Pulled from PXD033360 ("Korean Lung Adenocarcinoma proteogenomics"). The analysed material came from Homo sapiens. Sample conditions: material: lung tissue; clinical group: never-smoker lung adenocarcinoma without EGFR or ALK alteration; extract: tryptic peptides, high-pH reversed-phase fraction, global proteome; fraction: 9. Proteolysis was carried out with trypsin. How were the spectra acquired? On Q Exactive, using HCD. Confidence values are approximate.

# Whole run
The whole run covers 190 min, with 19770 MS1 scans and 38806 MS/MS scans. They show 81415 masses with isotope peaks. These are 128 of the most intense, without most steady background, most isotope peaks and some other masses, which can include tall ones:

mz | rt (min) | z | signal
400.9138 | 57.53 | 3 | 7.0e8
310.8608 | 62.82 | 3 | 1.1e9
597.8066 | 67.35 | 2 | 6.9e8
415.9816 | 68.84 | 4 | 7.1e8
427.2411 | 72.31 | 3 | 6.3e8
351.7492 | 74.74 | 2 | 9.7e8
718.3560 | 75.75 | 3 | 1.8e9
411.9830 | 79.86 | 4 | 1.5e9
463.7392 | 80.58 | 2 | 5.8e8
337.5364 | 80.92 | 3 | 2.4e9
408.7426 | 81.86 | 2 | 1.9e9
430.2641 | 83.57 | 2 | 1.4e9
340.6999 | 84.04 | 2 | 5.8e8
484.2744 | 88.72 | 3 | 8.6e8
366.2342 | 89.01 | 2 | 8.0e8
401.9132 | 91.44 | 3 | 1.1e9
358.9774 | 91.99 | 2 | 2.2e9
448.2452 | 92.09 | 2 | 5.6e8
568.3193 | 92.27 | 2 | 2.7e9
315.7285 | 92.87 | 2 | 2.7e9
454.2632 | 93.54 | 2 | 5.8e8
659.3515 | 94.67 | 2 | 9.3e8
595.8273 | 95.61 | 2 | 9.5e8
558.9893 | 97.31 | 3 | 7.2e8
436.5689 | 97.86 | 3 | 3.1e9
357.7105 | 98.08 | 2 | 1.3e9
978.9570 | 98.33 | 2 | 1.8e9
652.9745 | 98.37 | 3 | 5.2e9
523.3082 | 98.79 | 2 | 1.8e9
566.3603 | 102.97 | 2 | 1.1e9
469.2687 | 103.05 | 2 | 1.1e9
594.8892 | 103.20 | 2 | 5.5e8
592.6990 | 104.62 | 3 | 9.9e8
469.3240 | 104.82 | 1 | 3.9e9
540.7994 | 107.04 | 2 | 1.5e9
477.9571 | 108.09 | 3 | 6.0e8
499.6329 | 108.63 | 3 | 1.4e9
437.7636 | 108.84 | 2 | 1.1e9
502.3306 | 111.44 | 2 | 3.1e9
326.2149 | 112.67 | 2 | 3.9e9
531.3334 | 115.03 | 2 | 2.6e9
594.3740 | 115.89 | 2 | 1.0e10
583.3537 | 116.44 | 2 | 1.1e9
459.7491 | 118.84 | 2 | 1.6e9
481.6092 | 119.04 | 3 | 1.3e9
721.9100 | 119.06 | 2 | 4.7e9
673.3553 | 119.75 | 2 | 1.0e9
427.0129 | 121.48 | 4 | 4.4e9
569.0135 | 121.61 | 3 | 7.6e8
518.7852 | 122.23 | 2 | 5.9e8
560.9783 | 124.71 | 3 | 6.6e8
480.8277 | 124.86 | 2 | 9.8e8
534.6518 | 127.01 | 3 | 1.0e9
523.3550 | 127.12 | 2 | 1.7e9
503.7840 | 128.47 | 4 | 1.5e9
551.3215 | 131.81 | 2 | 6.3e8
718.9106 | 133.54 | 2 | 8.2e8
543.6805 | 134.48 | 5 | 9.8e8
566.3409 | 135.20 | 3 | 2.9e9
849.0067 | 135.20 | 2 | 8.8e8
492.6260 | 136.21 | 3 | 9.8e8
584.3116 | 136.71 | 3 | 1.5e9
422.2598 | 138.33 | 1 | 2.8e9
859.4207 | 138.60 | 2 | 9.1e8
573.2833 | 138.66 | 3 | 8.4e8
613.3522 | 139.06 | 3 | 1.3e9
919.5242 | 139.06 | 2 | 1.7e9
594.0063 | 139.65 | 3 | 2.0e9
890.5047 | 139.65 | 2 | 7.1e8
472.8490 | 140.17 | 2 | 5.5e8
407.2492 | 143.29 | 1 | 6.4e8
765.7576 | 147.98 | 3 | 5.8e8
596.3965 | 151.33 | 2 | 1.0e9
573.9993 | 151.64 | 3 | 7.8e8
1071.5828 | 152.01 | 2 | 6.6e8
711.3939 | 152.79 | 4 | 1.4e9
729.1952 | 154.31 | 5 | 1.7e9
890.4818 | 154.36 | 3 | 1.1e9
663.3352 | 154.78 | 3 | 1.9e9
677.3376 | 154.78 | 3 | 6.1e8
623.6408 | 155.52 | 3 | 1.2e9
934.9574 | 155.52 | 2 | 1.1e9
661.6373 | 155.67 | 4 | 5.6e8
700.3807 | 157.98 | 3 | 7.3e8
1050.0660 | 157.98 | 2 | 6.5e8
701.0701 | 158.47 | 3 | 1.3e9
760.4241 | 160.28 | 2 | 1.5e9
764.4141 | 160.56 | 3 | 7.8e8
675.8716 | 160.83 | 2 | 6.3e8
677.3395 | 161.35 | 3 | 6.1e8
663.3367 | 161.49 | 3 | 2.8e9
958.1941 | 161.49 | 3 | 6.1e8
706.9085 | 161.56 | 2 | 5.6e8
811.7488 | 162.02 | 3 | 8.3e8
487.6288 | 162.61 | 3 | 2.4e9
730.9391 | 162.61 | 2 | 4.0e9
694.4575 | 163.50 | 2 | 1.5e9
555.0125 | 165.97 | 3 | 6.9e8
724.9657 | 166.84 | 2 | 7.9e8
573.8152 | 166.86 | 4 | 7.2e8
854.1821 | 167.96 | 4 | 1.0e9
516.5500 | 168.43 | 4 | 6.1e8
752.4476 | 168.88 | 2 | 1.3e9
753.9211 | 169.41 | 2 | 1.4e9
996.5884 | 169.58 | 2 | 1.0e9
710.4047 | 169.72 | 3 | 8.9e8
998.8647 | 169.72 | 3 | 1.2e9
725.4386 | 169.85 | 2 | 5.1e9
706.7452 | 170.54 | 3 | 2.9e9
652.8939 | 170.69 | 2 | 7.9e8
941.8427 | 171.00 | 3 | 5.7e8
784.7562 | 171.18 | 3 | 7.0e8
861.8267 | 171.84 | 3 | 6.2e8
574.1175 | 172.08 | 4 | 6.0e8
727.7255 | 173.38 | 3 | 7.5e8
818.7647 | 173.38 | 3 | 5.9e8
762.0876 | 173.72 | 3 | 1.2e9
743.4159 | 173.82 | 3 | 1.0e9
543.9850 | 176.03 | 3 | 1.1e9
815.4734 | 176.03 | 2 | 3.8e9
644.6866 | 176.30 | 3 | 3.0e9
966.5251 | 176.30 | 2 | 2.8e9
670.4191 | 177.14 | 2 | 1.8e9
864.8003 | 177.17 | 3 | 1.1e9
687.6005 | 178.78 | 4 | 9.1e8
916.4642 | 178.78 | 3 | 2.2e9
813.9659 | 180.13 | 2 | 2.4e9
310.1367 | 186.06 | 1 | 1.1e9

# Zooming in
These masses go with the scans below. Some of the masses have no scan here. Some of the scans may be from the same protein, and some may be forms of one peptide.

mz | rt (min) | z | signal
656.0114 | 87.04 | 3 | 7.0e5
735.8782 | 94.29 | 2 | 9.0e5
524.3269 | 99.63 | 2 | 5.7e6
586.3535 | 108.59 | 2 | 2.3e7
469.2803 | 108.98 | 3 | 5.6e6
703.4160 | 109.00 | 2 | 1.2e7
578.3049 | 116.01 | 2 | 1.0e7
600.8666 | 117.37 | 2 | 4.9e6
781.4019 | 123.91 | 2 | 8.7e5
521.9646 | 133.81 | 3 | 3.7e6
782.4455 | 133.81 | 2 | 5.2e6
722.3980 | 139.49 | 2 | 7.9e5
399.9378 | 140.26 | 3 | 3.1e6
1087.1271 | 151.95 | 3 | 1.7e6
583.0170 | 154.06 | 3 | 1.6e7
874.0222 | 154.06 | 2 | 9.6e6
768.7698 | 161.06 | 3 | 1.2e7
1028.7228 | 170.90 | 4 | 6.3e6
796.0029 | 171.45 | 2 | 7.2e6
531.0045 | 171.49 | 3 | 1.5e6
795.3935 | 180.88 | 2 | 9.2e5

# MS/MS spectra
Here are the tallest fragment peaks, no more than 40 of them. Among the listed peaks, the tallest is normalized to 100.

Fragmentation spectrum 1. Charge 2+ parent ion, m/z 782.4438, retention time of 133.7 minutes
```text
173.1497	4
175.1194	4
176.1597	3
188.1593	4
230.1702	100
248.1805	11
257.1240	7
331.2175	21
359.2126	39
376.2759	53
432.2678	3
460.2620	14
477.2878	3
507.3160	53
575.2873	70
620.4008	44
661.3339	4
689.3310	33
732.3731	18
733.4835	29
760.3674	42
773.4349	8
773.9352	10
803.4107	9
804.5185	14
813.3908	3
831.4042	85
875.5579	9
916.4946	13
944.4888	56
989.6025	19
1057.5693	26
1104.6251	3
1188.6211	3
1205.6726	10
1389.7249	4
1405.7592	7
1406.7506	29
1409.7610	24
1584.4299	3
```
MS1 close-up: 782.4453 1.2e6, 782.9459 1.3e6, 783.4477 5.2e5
Matches: {"[TMT6plex]-ETDNAAIIMK[TMT6plex]": "confident, 99%"}
Ion assignments: 230.1702 (tag ion), 831.4042 (b6), 575.2873 (b3), 944.4888 (b7), 507.3160 (y2), 376.2759 (y1), 620.4008 (y3), 760.3674 (b5), 359.2126 (b1), 689.3310 (b4), 733.4835 (y4), 1057.5693 (b8), 331.2175 (a1), 989.6025 (y7), 732.3731 (a5), 460.2620 (b2), 804.5185 (y5), 916.4946 (a7), 773.9352 (p-NH3²⁺), 1205.6726 (y9), 803.4107 (a6), 875.5579 (y6), 773.4349 (p-H2O²⁺), 257.1240 (int(NAA)), 661.3339 (a4), 1188.6211 (b9), 1104.6251 (y8), 432.2678 (a2), 813.3908 (b6-H2O)

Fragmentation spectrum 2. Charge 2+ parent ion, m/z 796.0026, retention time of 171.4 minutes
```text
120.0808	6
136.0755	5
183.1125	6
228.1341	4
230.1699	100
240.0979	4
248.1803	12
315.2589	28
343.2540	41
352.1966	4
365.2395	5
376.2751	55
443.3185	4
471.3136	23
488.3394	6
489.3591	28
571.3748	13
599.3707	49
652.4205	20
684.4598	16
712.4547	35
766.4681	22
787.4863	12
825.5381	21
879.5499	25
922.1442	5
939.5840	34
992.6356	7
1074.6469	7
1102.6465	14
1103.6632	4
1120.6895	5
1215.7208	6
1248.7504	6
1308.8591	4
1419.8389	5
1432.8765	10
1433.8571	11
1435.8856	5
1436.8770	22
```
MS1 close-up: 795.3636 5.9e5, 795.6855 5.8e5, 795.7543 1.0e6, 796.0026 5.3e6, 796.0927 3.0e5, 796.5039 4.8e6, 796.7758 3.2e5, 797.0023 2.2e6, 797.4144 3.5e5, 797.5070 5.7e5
Matches: {"[TMT6plex]-IQQILNYIK[TMT6plex]": "confident, 99%"}
Ion assignments: 230.1699 (tag ion), 376.2751 (y1), 599.3707 (b3), 343.2540 (b1), 712.4547 (b4), 939.5840 (b6), 315.2589 (a1), 489.3591 (y2), 879.5499 (y5), 471.3136 (b2), 766.4681 (y4), 825.5381 (b5), 652.4205 (y3), 684.4598 (a4), 1102.6465 (b7), 571.3748 (a3), 787.4863 (p-NH3²⁺), 992.6356 (y6), 1074.6469 (a7), 1215.7208 (b8), 1248.7504 (y8), 136.0755 (Imm-Y), 1120.6895 (y7), 1103.6632 (y7-NH3), 443.3185 (a2), 228.1341 (int(LN))

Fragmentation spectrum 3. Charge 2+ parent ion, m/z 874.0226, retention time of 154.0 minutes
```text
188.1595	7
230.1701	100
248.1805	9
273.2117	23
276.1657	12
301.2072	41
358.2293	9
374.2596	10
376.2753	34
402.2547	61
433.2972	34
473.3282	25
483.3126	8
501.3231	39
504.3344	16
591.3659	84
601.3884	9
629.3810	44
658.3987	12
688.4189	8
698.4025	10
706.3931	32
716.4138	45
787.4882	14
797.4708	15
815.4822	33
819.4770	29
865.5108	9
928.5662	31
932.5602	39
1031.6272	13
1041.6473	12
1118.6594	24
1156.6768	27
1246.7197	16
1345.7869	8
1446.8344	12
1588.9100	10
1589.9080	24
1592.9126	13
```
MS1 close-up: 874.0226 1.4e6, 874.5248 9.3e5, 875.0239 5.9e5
Matches: {"[TMT6plex]-ATVQSVLLDSAGK[TMT6plex]": "confident, 99%"}
Ion assignments: 230.1701 (tag ion), 591.3659 (y4), 402.2547 (b2), 716.4138 (b5), 629.3810 (b4), 301.2072 (b1), 501.3231 (b3), 932.5602 (y7), 376.2753 (y1), 433.2972 (y2), 815.4822 (b6), 706.3931 (y5), 928.5662 (b7), 819.4770 (y6), 1156.6768 (b9), 473.3282 (a3), 1118.6594 (y9), 273.2117 (a1), 504.3344 (y3), 1246.7197 (y10), 797.4708 (b6-H2O), 787.4882 (a6), 1031.6272 (y8), 1041.6473 (b8), 1446.8344 (y12), 374.2596 (a2), 698.4025 (b5-H2O), 865.5108 (p-NH3²⁺), 601.3884 (a4), 483.3126 (b3-H2O), 688.4189 (a5), 1345.7869 (y11)

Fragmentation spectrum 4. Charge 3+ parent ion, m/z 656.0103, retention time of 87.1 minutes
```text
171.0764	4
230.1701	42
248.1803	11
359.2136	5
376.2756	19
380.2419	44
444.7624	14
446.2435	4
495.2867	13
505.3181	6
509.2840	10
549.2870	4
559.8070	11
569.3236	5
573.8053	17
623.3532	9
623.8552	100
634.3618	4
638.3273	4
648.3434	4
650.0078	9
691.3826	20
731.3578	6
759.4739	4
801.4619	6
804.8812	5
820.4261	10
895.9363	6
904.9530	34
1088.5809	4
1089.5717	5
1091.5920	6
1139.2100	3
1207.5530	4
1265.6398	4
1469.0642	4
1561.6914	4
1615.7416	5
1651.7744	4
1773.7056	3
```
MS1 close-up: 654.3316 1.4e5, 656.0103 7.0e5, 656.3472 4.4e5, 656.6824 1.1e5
Matches: {"[TMT6plex]-K[TMT6plex]GDEEEEGEEK[TMT6plex]": "confident, 99%"}
Ion assignments: 380.2419 (b3²⁺), 230.1701 (tag ion), 691.3826 (y4), 376.2756 (y1), 573.8053 (b6²⁺), 444.7624 (b4²⁺), 509.2840 (b5²⁺), 820.4261 (y5), 650.0078 (p-H2O³⁺), 731.3578 (b9²⁺), 505.3181 (y2), 1207.5530 (y8), 638.3273 (b7²⁺), 759.4739 (b3), 634.3618 (y3)

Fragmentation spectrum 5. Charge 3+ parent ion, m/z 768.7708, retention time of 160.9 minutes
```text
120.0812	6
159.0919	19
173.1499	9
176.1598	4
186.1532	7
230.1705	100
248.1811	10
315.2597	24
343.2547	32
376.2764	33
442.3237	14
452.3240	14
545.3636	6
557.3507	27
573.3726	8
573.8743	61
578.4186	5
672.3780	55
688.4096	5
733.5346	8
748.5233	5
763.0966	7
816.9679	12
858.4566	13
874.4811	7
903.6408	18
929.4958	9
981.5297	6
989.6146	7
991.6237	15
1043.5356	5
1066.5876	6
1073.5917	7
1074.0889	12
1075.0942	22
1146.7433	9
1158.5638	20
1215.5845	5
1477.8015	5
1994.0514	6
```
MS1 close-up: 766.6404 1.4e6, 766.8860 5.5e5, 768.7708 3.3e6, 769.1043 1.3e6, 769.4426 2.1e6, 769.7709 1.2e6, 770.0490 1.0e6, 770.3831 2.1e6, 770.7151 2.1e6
Matches: {"[TMT6plex]-IVDDWANDGWGLK[TMT6plex]K[TMT6plex]": "confident, 99%"}
Ion assignments: 230.1705 (tag ion), 573.8743 (y6²⁺), 672.3780 (b4), 376.2764 (y1), 343.2547 (b1), 557.3507 (b3), 315.2597 (a1), 1158.5638 (b8), 159.0919 (Imm-W), 903.6408 (y4), 452.3240 (y4²⁺), 442.3237 (b2), 858.4566 (b5), 816.9679 (y10²⁺), 929.4958 (b6), 1146.7433 (y6), 733.5346 (y2), 763.0966 (p-NH3³⁺), 874.4811 (y11²⁺), 981.5297 (y13²⁺), 545.3636 (y5²⁺), 1215.5845 (b9), 688.4096 (y8²⁺), 1043.5356 (b7)

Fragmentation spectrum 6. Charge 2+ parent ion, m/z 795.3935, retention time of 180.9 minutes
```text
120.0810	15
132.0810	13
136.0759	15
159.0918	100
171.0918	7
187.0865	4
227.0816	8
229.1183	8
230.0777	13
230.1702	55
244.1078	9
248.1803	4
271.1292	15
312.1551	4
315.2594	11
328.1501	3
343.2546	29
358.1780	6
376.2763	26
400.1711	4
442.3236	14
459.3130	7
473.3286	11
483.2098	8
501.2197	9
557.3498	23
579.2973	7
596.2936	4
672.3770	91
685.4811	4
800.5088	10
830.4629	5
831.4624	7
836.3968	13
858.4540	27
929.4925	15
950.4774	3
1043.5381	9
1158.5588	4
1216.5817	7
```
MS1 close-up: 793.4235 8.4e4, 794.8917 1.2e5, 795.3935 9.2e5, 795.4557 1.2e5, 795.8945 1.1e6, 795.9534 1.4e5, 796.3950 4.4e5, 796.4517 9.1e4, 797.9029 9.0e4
Compared with scan 5, the neutral mass is about 714.52 Da lighter. Recurring here: scan 5's b1, b2, b3, b4, b5, b6, b7 and b8.
Matches: {"[TMT6plex]-IVDDWANDGWGL": "confident, 99%"}
Ion assignments: 159.0918 (Imm-W), 672.3770 (b4), 230.1702 (tag ion), 343.2546 (b1), 858.4540 (b5), 557.3498 (b3), 929.4925 (b6), 442.3236 (b2), 230.0777 (int(ND)), 315.2594 (a1), 244.1078 (int(GW)), 1043.5381 (b7), 830.4629 (a5), 1158.5588 (b8)

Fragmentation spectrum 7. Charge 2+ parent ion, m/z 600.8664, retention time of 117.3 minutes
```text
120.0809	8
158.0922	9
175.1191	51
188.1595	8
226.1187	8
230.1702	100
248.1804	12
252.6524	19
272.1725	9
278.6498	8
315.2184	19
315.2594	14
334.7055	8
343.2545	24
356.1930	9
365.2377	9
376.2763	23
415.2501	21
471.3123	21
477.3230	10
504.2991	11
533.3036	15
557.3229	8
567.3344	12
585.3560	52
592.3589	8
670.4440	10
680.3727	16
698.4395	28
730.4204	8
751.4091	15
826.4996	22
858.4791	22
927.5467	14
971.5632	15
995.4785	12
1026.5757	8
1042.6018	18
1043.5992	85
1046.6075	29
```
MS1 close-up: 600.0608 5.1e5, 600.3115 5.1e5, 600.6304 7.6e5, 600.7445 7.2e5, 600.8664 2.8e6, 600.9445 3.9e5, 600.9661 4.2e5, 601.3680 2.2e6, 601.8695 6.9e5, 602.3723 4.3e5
Matches: {"[TMT6plex]-LQNLQTVR": "confident, 99%"}
Ion assignments: 230.1702 (tag ion), 585.3560 (b3), 175.1191 (y1), 698.4395 (b4), 343.2545 (b1), 826.4996 (b5), 858.4791 (y7), 471.3123 (b2), 927.5467 (b6), 315.2594 (a1), 670.4440 (a4), 356.1930 (int(QNL)), 158.0922 (y1-NH3), 730.4204 (y6), 592.3589 (p-NH3²⁺)

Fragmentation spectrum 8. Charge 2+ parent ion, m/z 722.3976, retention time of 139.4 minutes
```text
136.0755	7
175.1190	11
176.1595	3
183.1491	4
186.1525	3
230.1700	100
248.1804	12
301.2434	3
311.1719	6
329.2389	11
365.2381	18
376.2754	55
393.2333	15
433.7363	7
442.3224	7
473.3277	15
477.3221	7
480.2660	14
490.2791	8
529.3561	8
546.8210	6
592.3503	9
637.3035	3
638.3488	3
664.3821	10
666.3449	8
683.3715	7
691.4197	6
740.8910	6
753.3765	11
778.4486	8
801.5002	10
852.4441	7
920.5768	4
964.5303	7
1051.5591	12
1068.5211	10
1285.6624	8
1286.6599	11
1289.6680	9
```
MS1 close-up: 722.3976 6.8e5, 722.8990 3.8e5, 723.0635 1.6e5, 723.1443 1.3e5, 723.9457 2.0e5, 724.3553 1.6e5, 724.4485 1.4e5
Matches: {"[TMT6plex]-YSWSVTDK[TMT6plex]": "confident, 99%"}
Ion assignments: 230.1700 (tag ion), 376.2754 (y1), 365.2381 (a1), 393.2333 (b1), 480.2660 (b2), 1051.5591 (y7), 753.3765 (b4), 1068.5211 (b7), 592.3503 (y3), 778.4486 (y5), 666.3449 (b3), 852.4441 (b5), 136.0755 (Imm-Y), 964.5303 (y6), 691.4197 (y4), 638.3488 (a3)

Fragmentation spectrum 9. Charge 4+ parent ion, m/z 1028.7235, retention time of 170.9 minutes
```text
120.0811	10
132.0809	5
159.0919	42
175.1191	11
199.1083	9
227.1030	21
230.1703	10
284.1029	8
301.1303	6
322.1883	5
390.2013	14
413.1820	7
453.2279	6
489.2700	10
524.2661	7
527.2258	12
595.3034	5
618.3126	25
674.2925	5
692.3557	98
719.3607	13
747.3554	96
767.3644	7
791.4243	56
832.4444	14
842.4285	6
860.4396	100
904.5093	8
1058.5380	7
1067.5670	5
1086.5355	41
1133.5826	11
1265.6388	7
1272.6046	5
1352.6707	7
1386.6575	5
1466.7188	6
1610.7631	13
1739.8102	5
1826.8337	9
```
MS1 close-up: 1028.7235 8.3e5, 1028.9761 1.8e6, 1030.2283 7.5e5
Matches: {"[TMT6plex]-C[Carbamidomethyl]VEELPEWNFDGSSTLQSEGSNSDM[Oxidation]YLVPAAMFR": "confident, 99%"}
Ion assignments: 860.4396 (b5), 692.3557 (y6), 747.3554 (b4), 791.4243 (y7), 159.0919 (Imm-W), 1086.5355 (b7), 618.3126 (b3), 227.1030 (int(PE)), 832.4444 (a5), 390.2013 (b1), 719.3607 (a4), 1610.7631 (y15-CH4SO), 527.2258 (int(PEWN)), 175.1191 (y1), 489.2700 (b2), 230.1703 (tag ion), 120.0811 (Imm-F), 1826.8337 (y17-CH4SO), 199.1083 (int(PE-CO)), 904.5093 (y8), 524.2661 (y4), 1352.6707 (y12-CH4SO), 1058.5380 (a7), 413.1820 (int(PEW)), 1265.6388 (y11-CH4SO), 842.4285 (b5-H2O), 1466.7188 (y13-CH4SO), 301.1303 (int(WN)), 453.2279 (y3), 1067.5670 (y9), 1739.8102 (y16-CH4SO), 595.3034 (y5), 674.2925 (int(PEWNF)), 1386.6575 (b9), 322.1883 (y2), 1272.6046 (b8)

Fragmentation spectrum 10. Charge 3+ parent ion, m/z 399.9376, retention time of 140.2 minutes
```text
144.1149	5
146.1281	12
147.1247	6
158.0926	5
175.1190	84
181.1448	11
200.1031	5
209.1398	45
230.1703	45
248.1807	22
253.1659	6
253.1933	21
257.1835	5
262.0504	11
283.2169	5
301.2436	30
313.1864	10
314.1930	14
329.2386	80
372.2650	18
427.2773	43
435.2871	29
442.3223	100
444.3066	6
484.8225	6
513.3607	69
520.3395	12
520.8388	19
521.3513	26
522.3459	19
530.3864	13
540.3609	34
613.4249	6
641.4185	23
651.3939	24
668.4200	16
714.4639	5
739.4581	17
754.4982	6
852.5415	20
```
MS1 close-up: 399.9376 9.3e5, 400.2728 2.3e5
Matches: {"[TMT6plex]-VLAQLLRR": "confident, 99%"}
Ion assignments: 442.3223 (b2), 175.1190 (y1), 329.2386 (b1), 513.3607 (b3), 230.1703 (tag ion), 427.2773 (y3-NH3), 540.3609 (y4-NH3), 301.2436 (a1), 435.2871 (y7²⁺), 641.4185 (b4), 852.5415 (y7-NH3), 739.4581 (y6-NH3), 668.4200 (y5-NH3), 314.1930 (y2-NH3), 313.1864 (int(LAQ)), 613.4249 (a4), 754.4982 (b5), 444.3066 (y3), 158.0926 (y1-NH3), 200.1031 (int(AQ))

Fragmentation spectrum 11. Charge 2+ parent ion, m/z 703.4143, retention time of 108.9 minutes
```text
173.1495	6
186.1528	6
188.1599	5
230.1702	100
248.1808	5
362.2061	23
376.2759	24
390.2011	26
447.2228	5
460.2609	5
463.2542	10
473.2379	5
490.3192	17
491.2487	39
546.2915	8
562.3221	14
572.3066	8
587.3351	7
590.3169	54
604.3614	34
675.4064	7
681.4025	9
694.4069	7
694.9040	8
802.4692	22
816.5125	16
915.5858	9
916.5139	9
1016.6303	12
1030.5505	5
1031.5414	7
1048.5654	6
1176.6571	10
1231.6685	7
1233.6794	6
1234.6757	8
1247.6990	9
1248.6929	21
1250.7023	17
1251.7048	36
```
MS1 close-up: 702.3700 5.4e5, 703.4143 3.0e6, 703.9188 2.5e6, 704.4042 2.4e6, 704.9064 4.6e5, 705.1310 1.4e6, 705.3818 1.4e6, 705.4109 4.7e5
Matches: {"[TMT6plex]-C[Carbamidomethyl]TVIVNNK[TMT6plex]": "confident, 99%"}
Ion assignments: 230.1702 (tag ion), 590.3169 (b3), 491.2487 (b2), 604.3614 (y3), 390.2011 (b1), 376.2759 (y1), 362.2061 (a1), 802.4692 (b5), 490.3192 (y2), 816.5125 (y5), 562.3221 (a3), 1016.6303 (y7), 463.2542 (a2), 916.5139 (b6), 915.5858 (y6), 694.9040 (p-NH3²⁺), 572.3066 (b3-H2O), 587.3351 (y3-NH3), 694.4069 (p-H2O²⁺), 1030.5505 (b7), 473.2379 (b2-H2O)

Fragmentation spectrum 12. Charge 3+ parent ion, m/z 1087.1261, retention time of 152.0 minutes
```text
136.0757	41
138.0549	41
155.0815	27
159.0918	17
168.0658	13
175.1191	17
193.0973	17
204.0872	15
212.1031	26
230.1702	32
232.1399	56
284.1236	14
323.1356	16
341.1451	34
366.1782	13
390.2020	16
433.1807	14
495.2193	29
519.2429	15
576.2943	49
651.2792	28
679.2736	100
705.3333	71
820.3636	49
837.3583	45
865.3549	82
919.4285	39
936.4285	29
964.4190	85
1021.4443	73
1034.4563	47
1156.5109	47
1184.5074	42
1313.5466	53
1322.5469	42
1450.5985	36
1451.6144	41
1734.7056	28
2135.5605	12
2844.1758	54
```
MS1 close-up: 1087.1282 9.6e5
Matches: {"[TMT6plex]-C[Carbamidomethyl]EC[Carbamidomethyl]WVGYEPGGPGEGAC[Carbamidomethyl]QDVDEC[Carbamidomethyl]ALGR with an M+2 precursor": "confident, 99%"}
Ion assignments: 679.2736 (b3), 964.4190 (b5), 865.3549 (b4), 1021.4443 (b6), 705.3333 (y6), 232.1399 (y2), 1313.5466 (b8), 820.3636 (y7), 576.2943 (y5), 1034.4563 (y9), 1156.5109 (a7), 837.3583 (a4), 1184.5074 (b7), 1322.5469 (y11), 136.0757 (Imm-Y), 1451.6144 (y13 isotope), 919.4285 (y8), 1450.5985 (y13), 341.1451 (int(EPGG)), 230.1702 (tag ion), 936.4285 (a5), 495.2193 (int(PGGPGE)), 651.2792 (a3), 155.0815 (int(PG)), 212.1031 (int(PGG)), 175.1191 (y1), 159.0918 (Imm-W), 390.2020 (b1), 519.2429 (b2), 284.1236 (int(EPG)), 366.1782 (int(PGGPG))

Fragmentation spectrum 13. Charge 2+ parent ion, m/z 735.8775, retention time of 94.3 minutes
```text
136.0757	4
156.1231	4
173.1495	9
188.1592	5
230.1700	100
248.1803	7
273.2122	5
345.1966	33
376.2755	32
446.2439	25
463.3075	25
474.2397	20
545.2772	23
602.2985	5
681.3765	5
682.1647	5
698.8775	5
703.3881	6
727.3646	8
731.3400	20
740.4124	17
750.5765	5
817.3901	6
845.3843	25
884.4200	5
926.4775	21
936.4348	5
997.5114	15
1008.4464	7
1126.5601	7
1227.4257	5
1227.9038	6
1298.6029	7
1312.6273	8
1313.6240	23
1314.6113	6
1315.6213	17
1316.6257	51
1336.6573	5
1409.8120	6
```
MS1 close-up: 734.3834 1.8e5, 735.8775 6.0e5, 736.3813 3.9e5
Matches: {"[TMT6plex]-DEAGENYSK[TMT6plex]": "confident, 99%"}
Ion assignments: 230.1700 (tag ion), 345.1966 (b1), 376.2755 (y1), 446.2439 (a2), 463.3075 (y2), 845.3843 (b6), 545.2772 (b3), 926.4775 (y6), 731.3400 (b5), 474.2397 (b2), 740.4124 (y4), 997.5114 (y7), 727.3646 (p-NH3²⁺), 1008.4464 (b7), 1126.5601 (y8), 817.3901 (a6), 602.2985 (b4), 136.0757 (Imm-Y)

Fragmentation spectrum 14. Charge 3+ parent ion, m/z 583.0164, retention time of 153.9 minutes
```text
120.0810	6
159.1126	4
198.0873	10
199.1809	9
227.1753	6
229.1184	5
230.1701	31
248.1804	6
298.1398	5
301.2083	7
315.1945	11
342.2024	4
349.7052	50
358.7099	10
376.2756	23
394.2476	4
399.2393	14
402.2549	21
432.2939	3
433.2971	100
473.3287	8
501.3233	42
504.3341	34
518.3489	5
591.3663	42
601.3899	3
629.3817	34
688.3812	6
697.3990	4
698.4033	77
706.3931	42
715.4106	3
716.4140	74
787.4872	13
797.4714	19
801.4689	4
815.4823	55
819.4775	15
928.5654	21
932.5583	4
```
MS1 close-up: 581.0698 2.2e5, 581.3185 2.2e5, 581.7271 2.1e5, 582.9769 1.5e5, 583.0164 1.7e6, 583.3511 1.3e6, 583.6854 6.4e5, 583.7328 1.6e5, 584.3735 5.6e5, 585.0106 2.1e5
Same neutral mass as scan 3, at another charge and at about the same time. The peaks in common include scan 3's b7, y1, y2, y3, y4, y5, y6 and y7.
Matches: {"[TMT6plex]-ATVQSVLLDSAGK[TMT6plex]": "confident, 99%"}
Ion assignments: 433.2971 (y2), 698.4033 (b5-H2O), 716.4140 (b5), 815.4823 (b6), 501.3233 (b3), 706.3931 (y5), 591.3663 (y4), 629.3817 (b4), 504.3341 (y3), 230.1701 (tag ion), 376.2756 (y1), 928.5654 (b7), 402.2549 (b2), 797.4714 (b6-H2O), 819.4775 (y6), 787.4872 (a6), 199.1809 (int(LL-CO)), 473.3287 (a3), 301.2083 (b1), 227.1753 (int(LL)), 688.3812 (y5-H2O), 229.1184 (int(LD)), 801.4689 (y6-H2O), 932.5583 (y7), 342.2024 (int(LLD)), 601.3899 (a4), 715.4106 (y12-NH3²⁺)

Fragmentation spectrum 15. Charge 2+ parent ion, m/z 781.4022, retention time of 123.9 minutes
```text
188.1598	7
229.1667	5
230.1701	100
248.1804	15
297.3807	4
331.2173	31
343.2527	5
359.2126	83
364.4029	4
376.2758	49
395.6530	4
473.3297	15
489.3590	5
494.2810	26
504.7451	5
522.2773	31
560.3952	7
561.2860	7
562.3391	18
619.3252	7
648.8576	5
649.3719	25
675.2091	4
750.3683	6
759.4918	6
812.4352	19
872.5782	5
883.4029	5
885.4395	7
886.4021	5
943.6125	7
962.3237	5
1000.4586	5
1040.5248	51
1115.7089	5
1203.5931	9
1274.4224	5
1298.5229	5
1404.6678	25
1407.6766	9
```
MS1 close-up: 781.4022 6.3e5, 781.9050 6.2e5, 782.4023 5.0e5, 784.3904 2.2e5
Matches: {"[TMT6plex]-EYPMYSGEK[TMT6plex]": "confident, 99%"}
Ion assignments: 230.1701 (tag ion), 359.2126 (b1), 1040.5248 (y7), 376.2758 (y1), 331.2173 (a1), 522.2773 (b2), 494.2810 (a2), 649.3719 (y4), 812.4352 (y5), 562.3391 (y3), 1203.5931 (y8), 619.3252 (b3), 750.3683 (b4), 1000.4586 (b6)

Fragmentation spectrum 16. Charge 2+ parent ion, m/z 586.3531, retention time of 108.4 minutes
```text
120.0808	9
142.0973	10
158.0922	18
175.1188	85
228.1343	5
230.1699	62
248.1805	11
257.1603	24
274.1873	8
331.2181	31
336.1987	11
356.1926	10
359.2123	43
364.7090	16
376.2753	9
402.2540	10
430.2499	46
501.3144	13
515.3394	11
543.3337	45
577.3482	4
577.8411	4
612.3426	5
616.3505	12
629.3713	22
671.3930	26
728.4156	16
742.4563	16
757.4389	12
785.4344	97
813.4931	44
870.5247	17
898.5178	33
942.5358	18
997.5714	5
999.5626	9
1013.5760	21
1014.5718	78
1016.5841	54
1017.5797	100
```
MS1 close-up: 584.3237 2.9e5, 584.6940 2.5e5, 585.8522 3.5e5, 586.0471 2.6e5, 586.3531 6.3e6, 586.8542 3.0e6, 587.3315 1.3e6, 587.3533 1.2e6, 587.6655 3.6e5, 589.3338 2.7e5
Matches: {"[TMT6plex]-EAIQGGIVR": "confident, 99%"}
Ion assignments: 785.4344 (b6), 175.1188 (y1), 230.1699 (tag ion), 430.2499 (b2), 543.3337 (b3), 813.4931 (y8), 359.2123 (b1), 898.5178 (b7), 331.2181 (a1), 671.3930 (b4), 257.1603 (y2-NH3), 629.3713 (y6), 158.0922 (y1-NH3), 870.5247 (a7), 728.4156 (b5), 742.4563 (y7), 501.3144 (y5), 757.4389 (a6), 515.3394 (a3), 356.1926 (int(IQGG)), 402.2540 (a2), 274.1873 (y2), 228.1343 (int(GGI)), 612.3426 (y6-NH3), 577.3482 (p-H2O²⁺), 577.8411 (p-NH3²⁺)

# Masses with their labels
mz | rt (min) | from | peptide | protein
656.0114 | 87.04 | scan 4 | [TMT6plex]-K[TMT6plex]GDEEEEGEEK[TMT6plex] | CANX
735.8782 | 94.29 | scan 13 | [TMT6plex]-DEAGENYSK[TMT6plex] | STRBP
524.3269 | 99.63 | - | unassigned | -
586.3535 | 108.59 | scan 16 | [TMT6plex]-EAIQGGIVR | PECAM1
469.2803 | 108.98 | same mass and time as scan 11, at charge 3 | [TMT6plex]-C[Carbamidomethyl]TVIVNNK[TMT6plex] | PECAM1
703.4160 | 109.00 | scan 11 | [TMT6plex]-C[Carbamidomethyl]TVIVNNK[TMT6plex] | PECAM1
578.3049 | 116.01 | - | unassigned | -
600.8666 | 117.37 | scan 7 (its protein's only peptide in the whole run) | [TMT6plex]-LQNLQTVR | TC2N (rests on one peptide)
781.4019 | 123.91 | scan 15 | [TMT6plex]-EYPMYSGEK[TMT6plex] | RETSAT
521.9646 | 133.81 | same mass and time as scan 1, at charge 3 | [TMT6plex]-ETDNAAIIMK[TMT6plex] | GMFG
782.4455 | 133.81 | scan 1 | [TMT6plex]-ETDNAAIIMK[TMT6plex] | GMFG
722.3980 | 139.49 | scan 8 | [TMT6plex]-YSWSVTDK[TMT6plex] | STRBP
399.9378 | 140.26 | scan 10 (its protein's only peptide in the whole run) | [TMT6plex]-VLAQLLRR | CD93 (rests on one peptide)
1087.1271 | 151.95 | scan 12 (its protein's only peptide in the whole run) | [TMT6plex]-C[Carbamidomethyl]EC[Carbamidomethyl]WVGYEPGGPGEGAC[Carbamidomethyl]QDVDEC[Carbamidomethyl]ALGR with an M+2 precursor | CD93 (rests on one peptide)
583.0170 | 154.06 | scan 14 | [TMT6plex]-ATVQSVLLDSAGK[TMT6plex] | RETSAT
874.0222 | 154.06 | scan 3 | [TMT6plex]-ATVQSVLLDSAGK[TMT6plex] | RETSAT
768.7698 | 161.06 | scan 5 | [TMT6plex]-IVDDWANDGWGLK[TMT6plex]K[TMT6plex] | CANX
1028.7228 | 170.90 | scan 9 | [TMT6plex]-C[Carbamidomethyl]VEELPEWNFDGSSTLQSEGSNSDM[Oxidation]YLVPAAMFR | GLUL
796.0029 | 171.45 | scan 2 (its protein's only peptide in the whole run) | [TMT6plex]-IQQILNYIK[TMT6plex] | HDAC8 (rests on one peptide)
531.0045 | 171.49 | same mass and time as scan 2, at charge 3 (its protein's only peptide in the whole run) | [TMT6plex]-IQQILNYIK[TMT6plex] | HDAC8 (rests on one peptide)
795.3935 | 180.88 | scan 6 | [TMT6plex]-IVDDWANDGWGL | CANX

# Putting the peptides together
- Scans 3, 14 and 15: 2 peptides of All-trans-retinol 13,14-reductase (RETSAT, Q6NUM9). These scans cover residues 166-174 and 318-330 of its 610 residues.
- Scans 4, 5 and 6: 3 peptides of Calnexin (CANX, P27824). These scans cover residues 446-459 and 537-547 of its 592 residues.
- Scans 8 and 13: 2 peptides of Spermatid perinuclear RNA-binding protein (STRBP, Q96SI9). These scans cover residues 67-75 and 340-347 of its 672 residues.
- Scans 10 and 12: 2 peptides of Complement component C1q receptor (CD93, Q9NPY3). These scans cover residues 75-82 and 367-393 of its 652 residues.
- Scans 11 and 16: 2 peptides of Platelet endothelial cell adhesion molecule (PECAM1, P16284). These scans cover residues 109-116 and 141-149 of its 738 residues.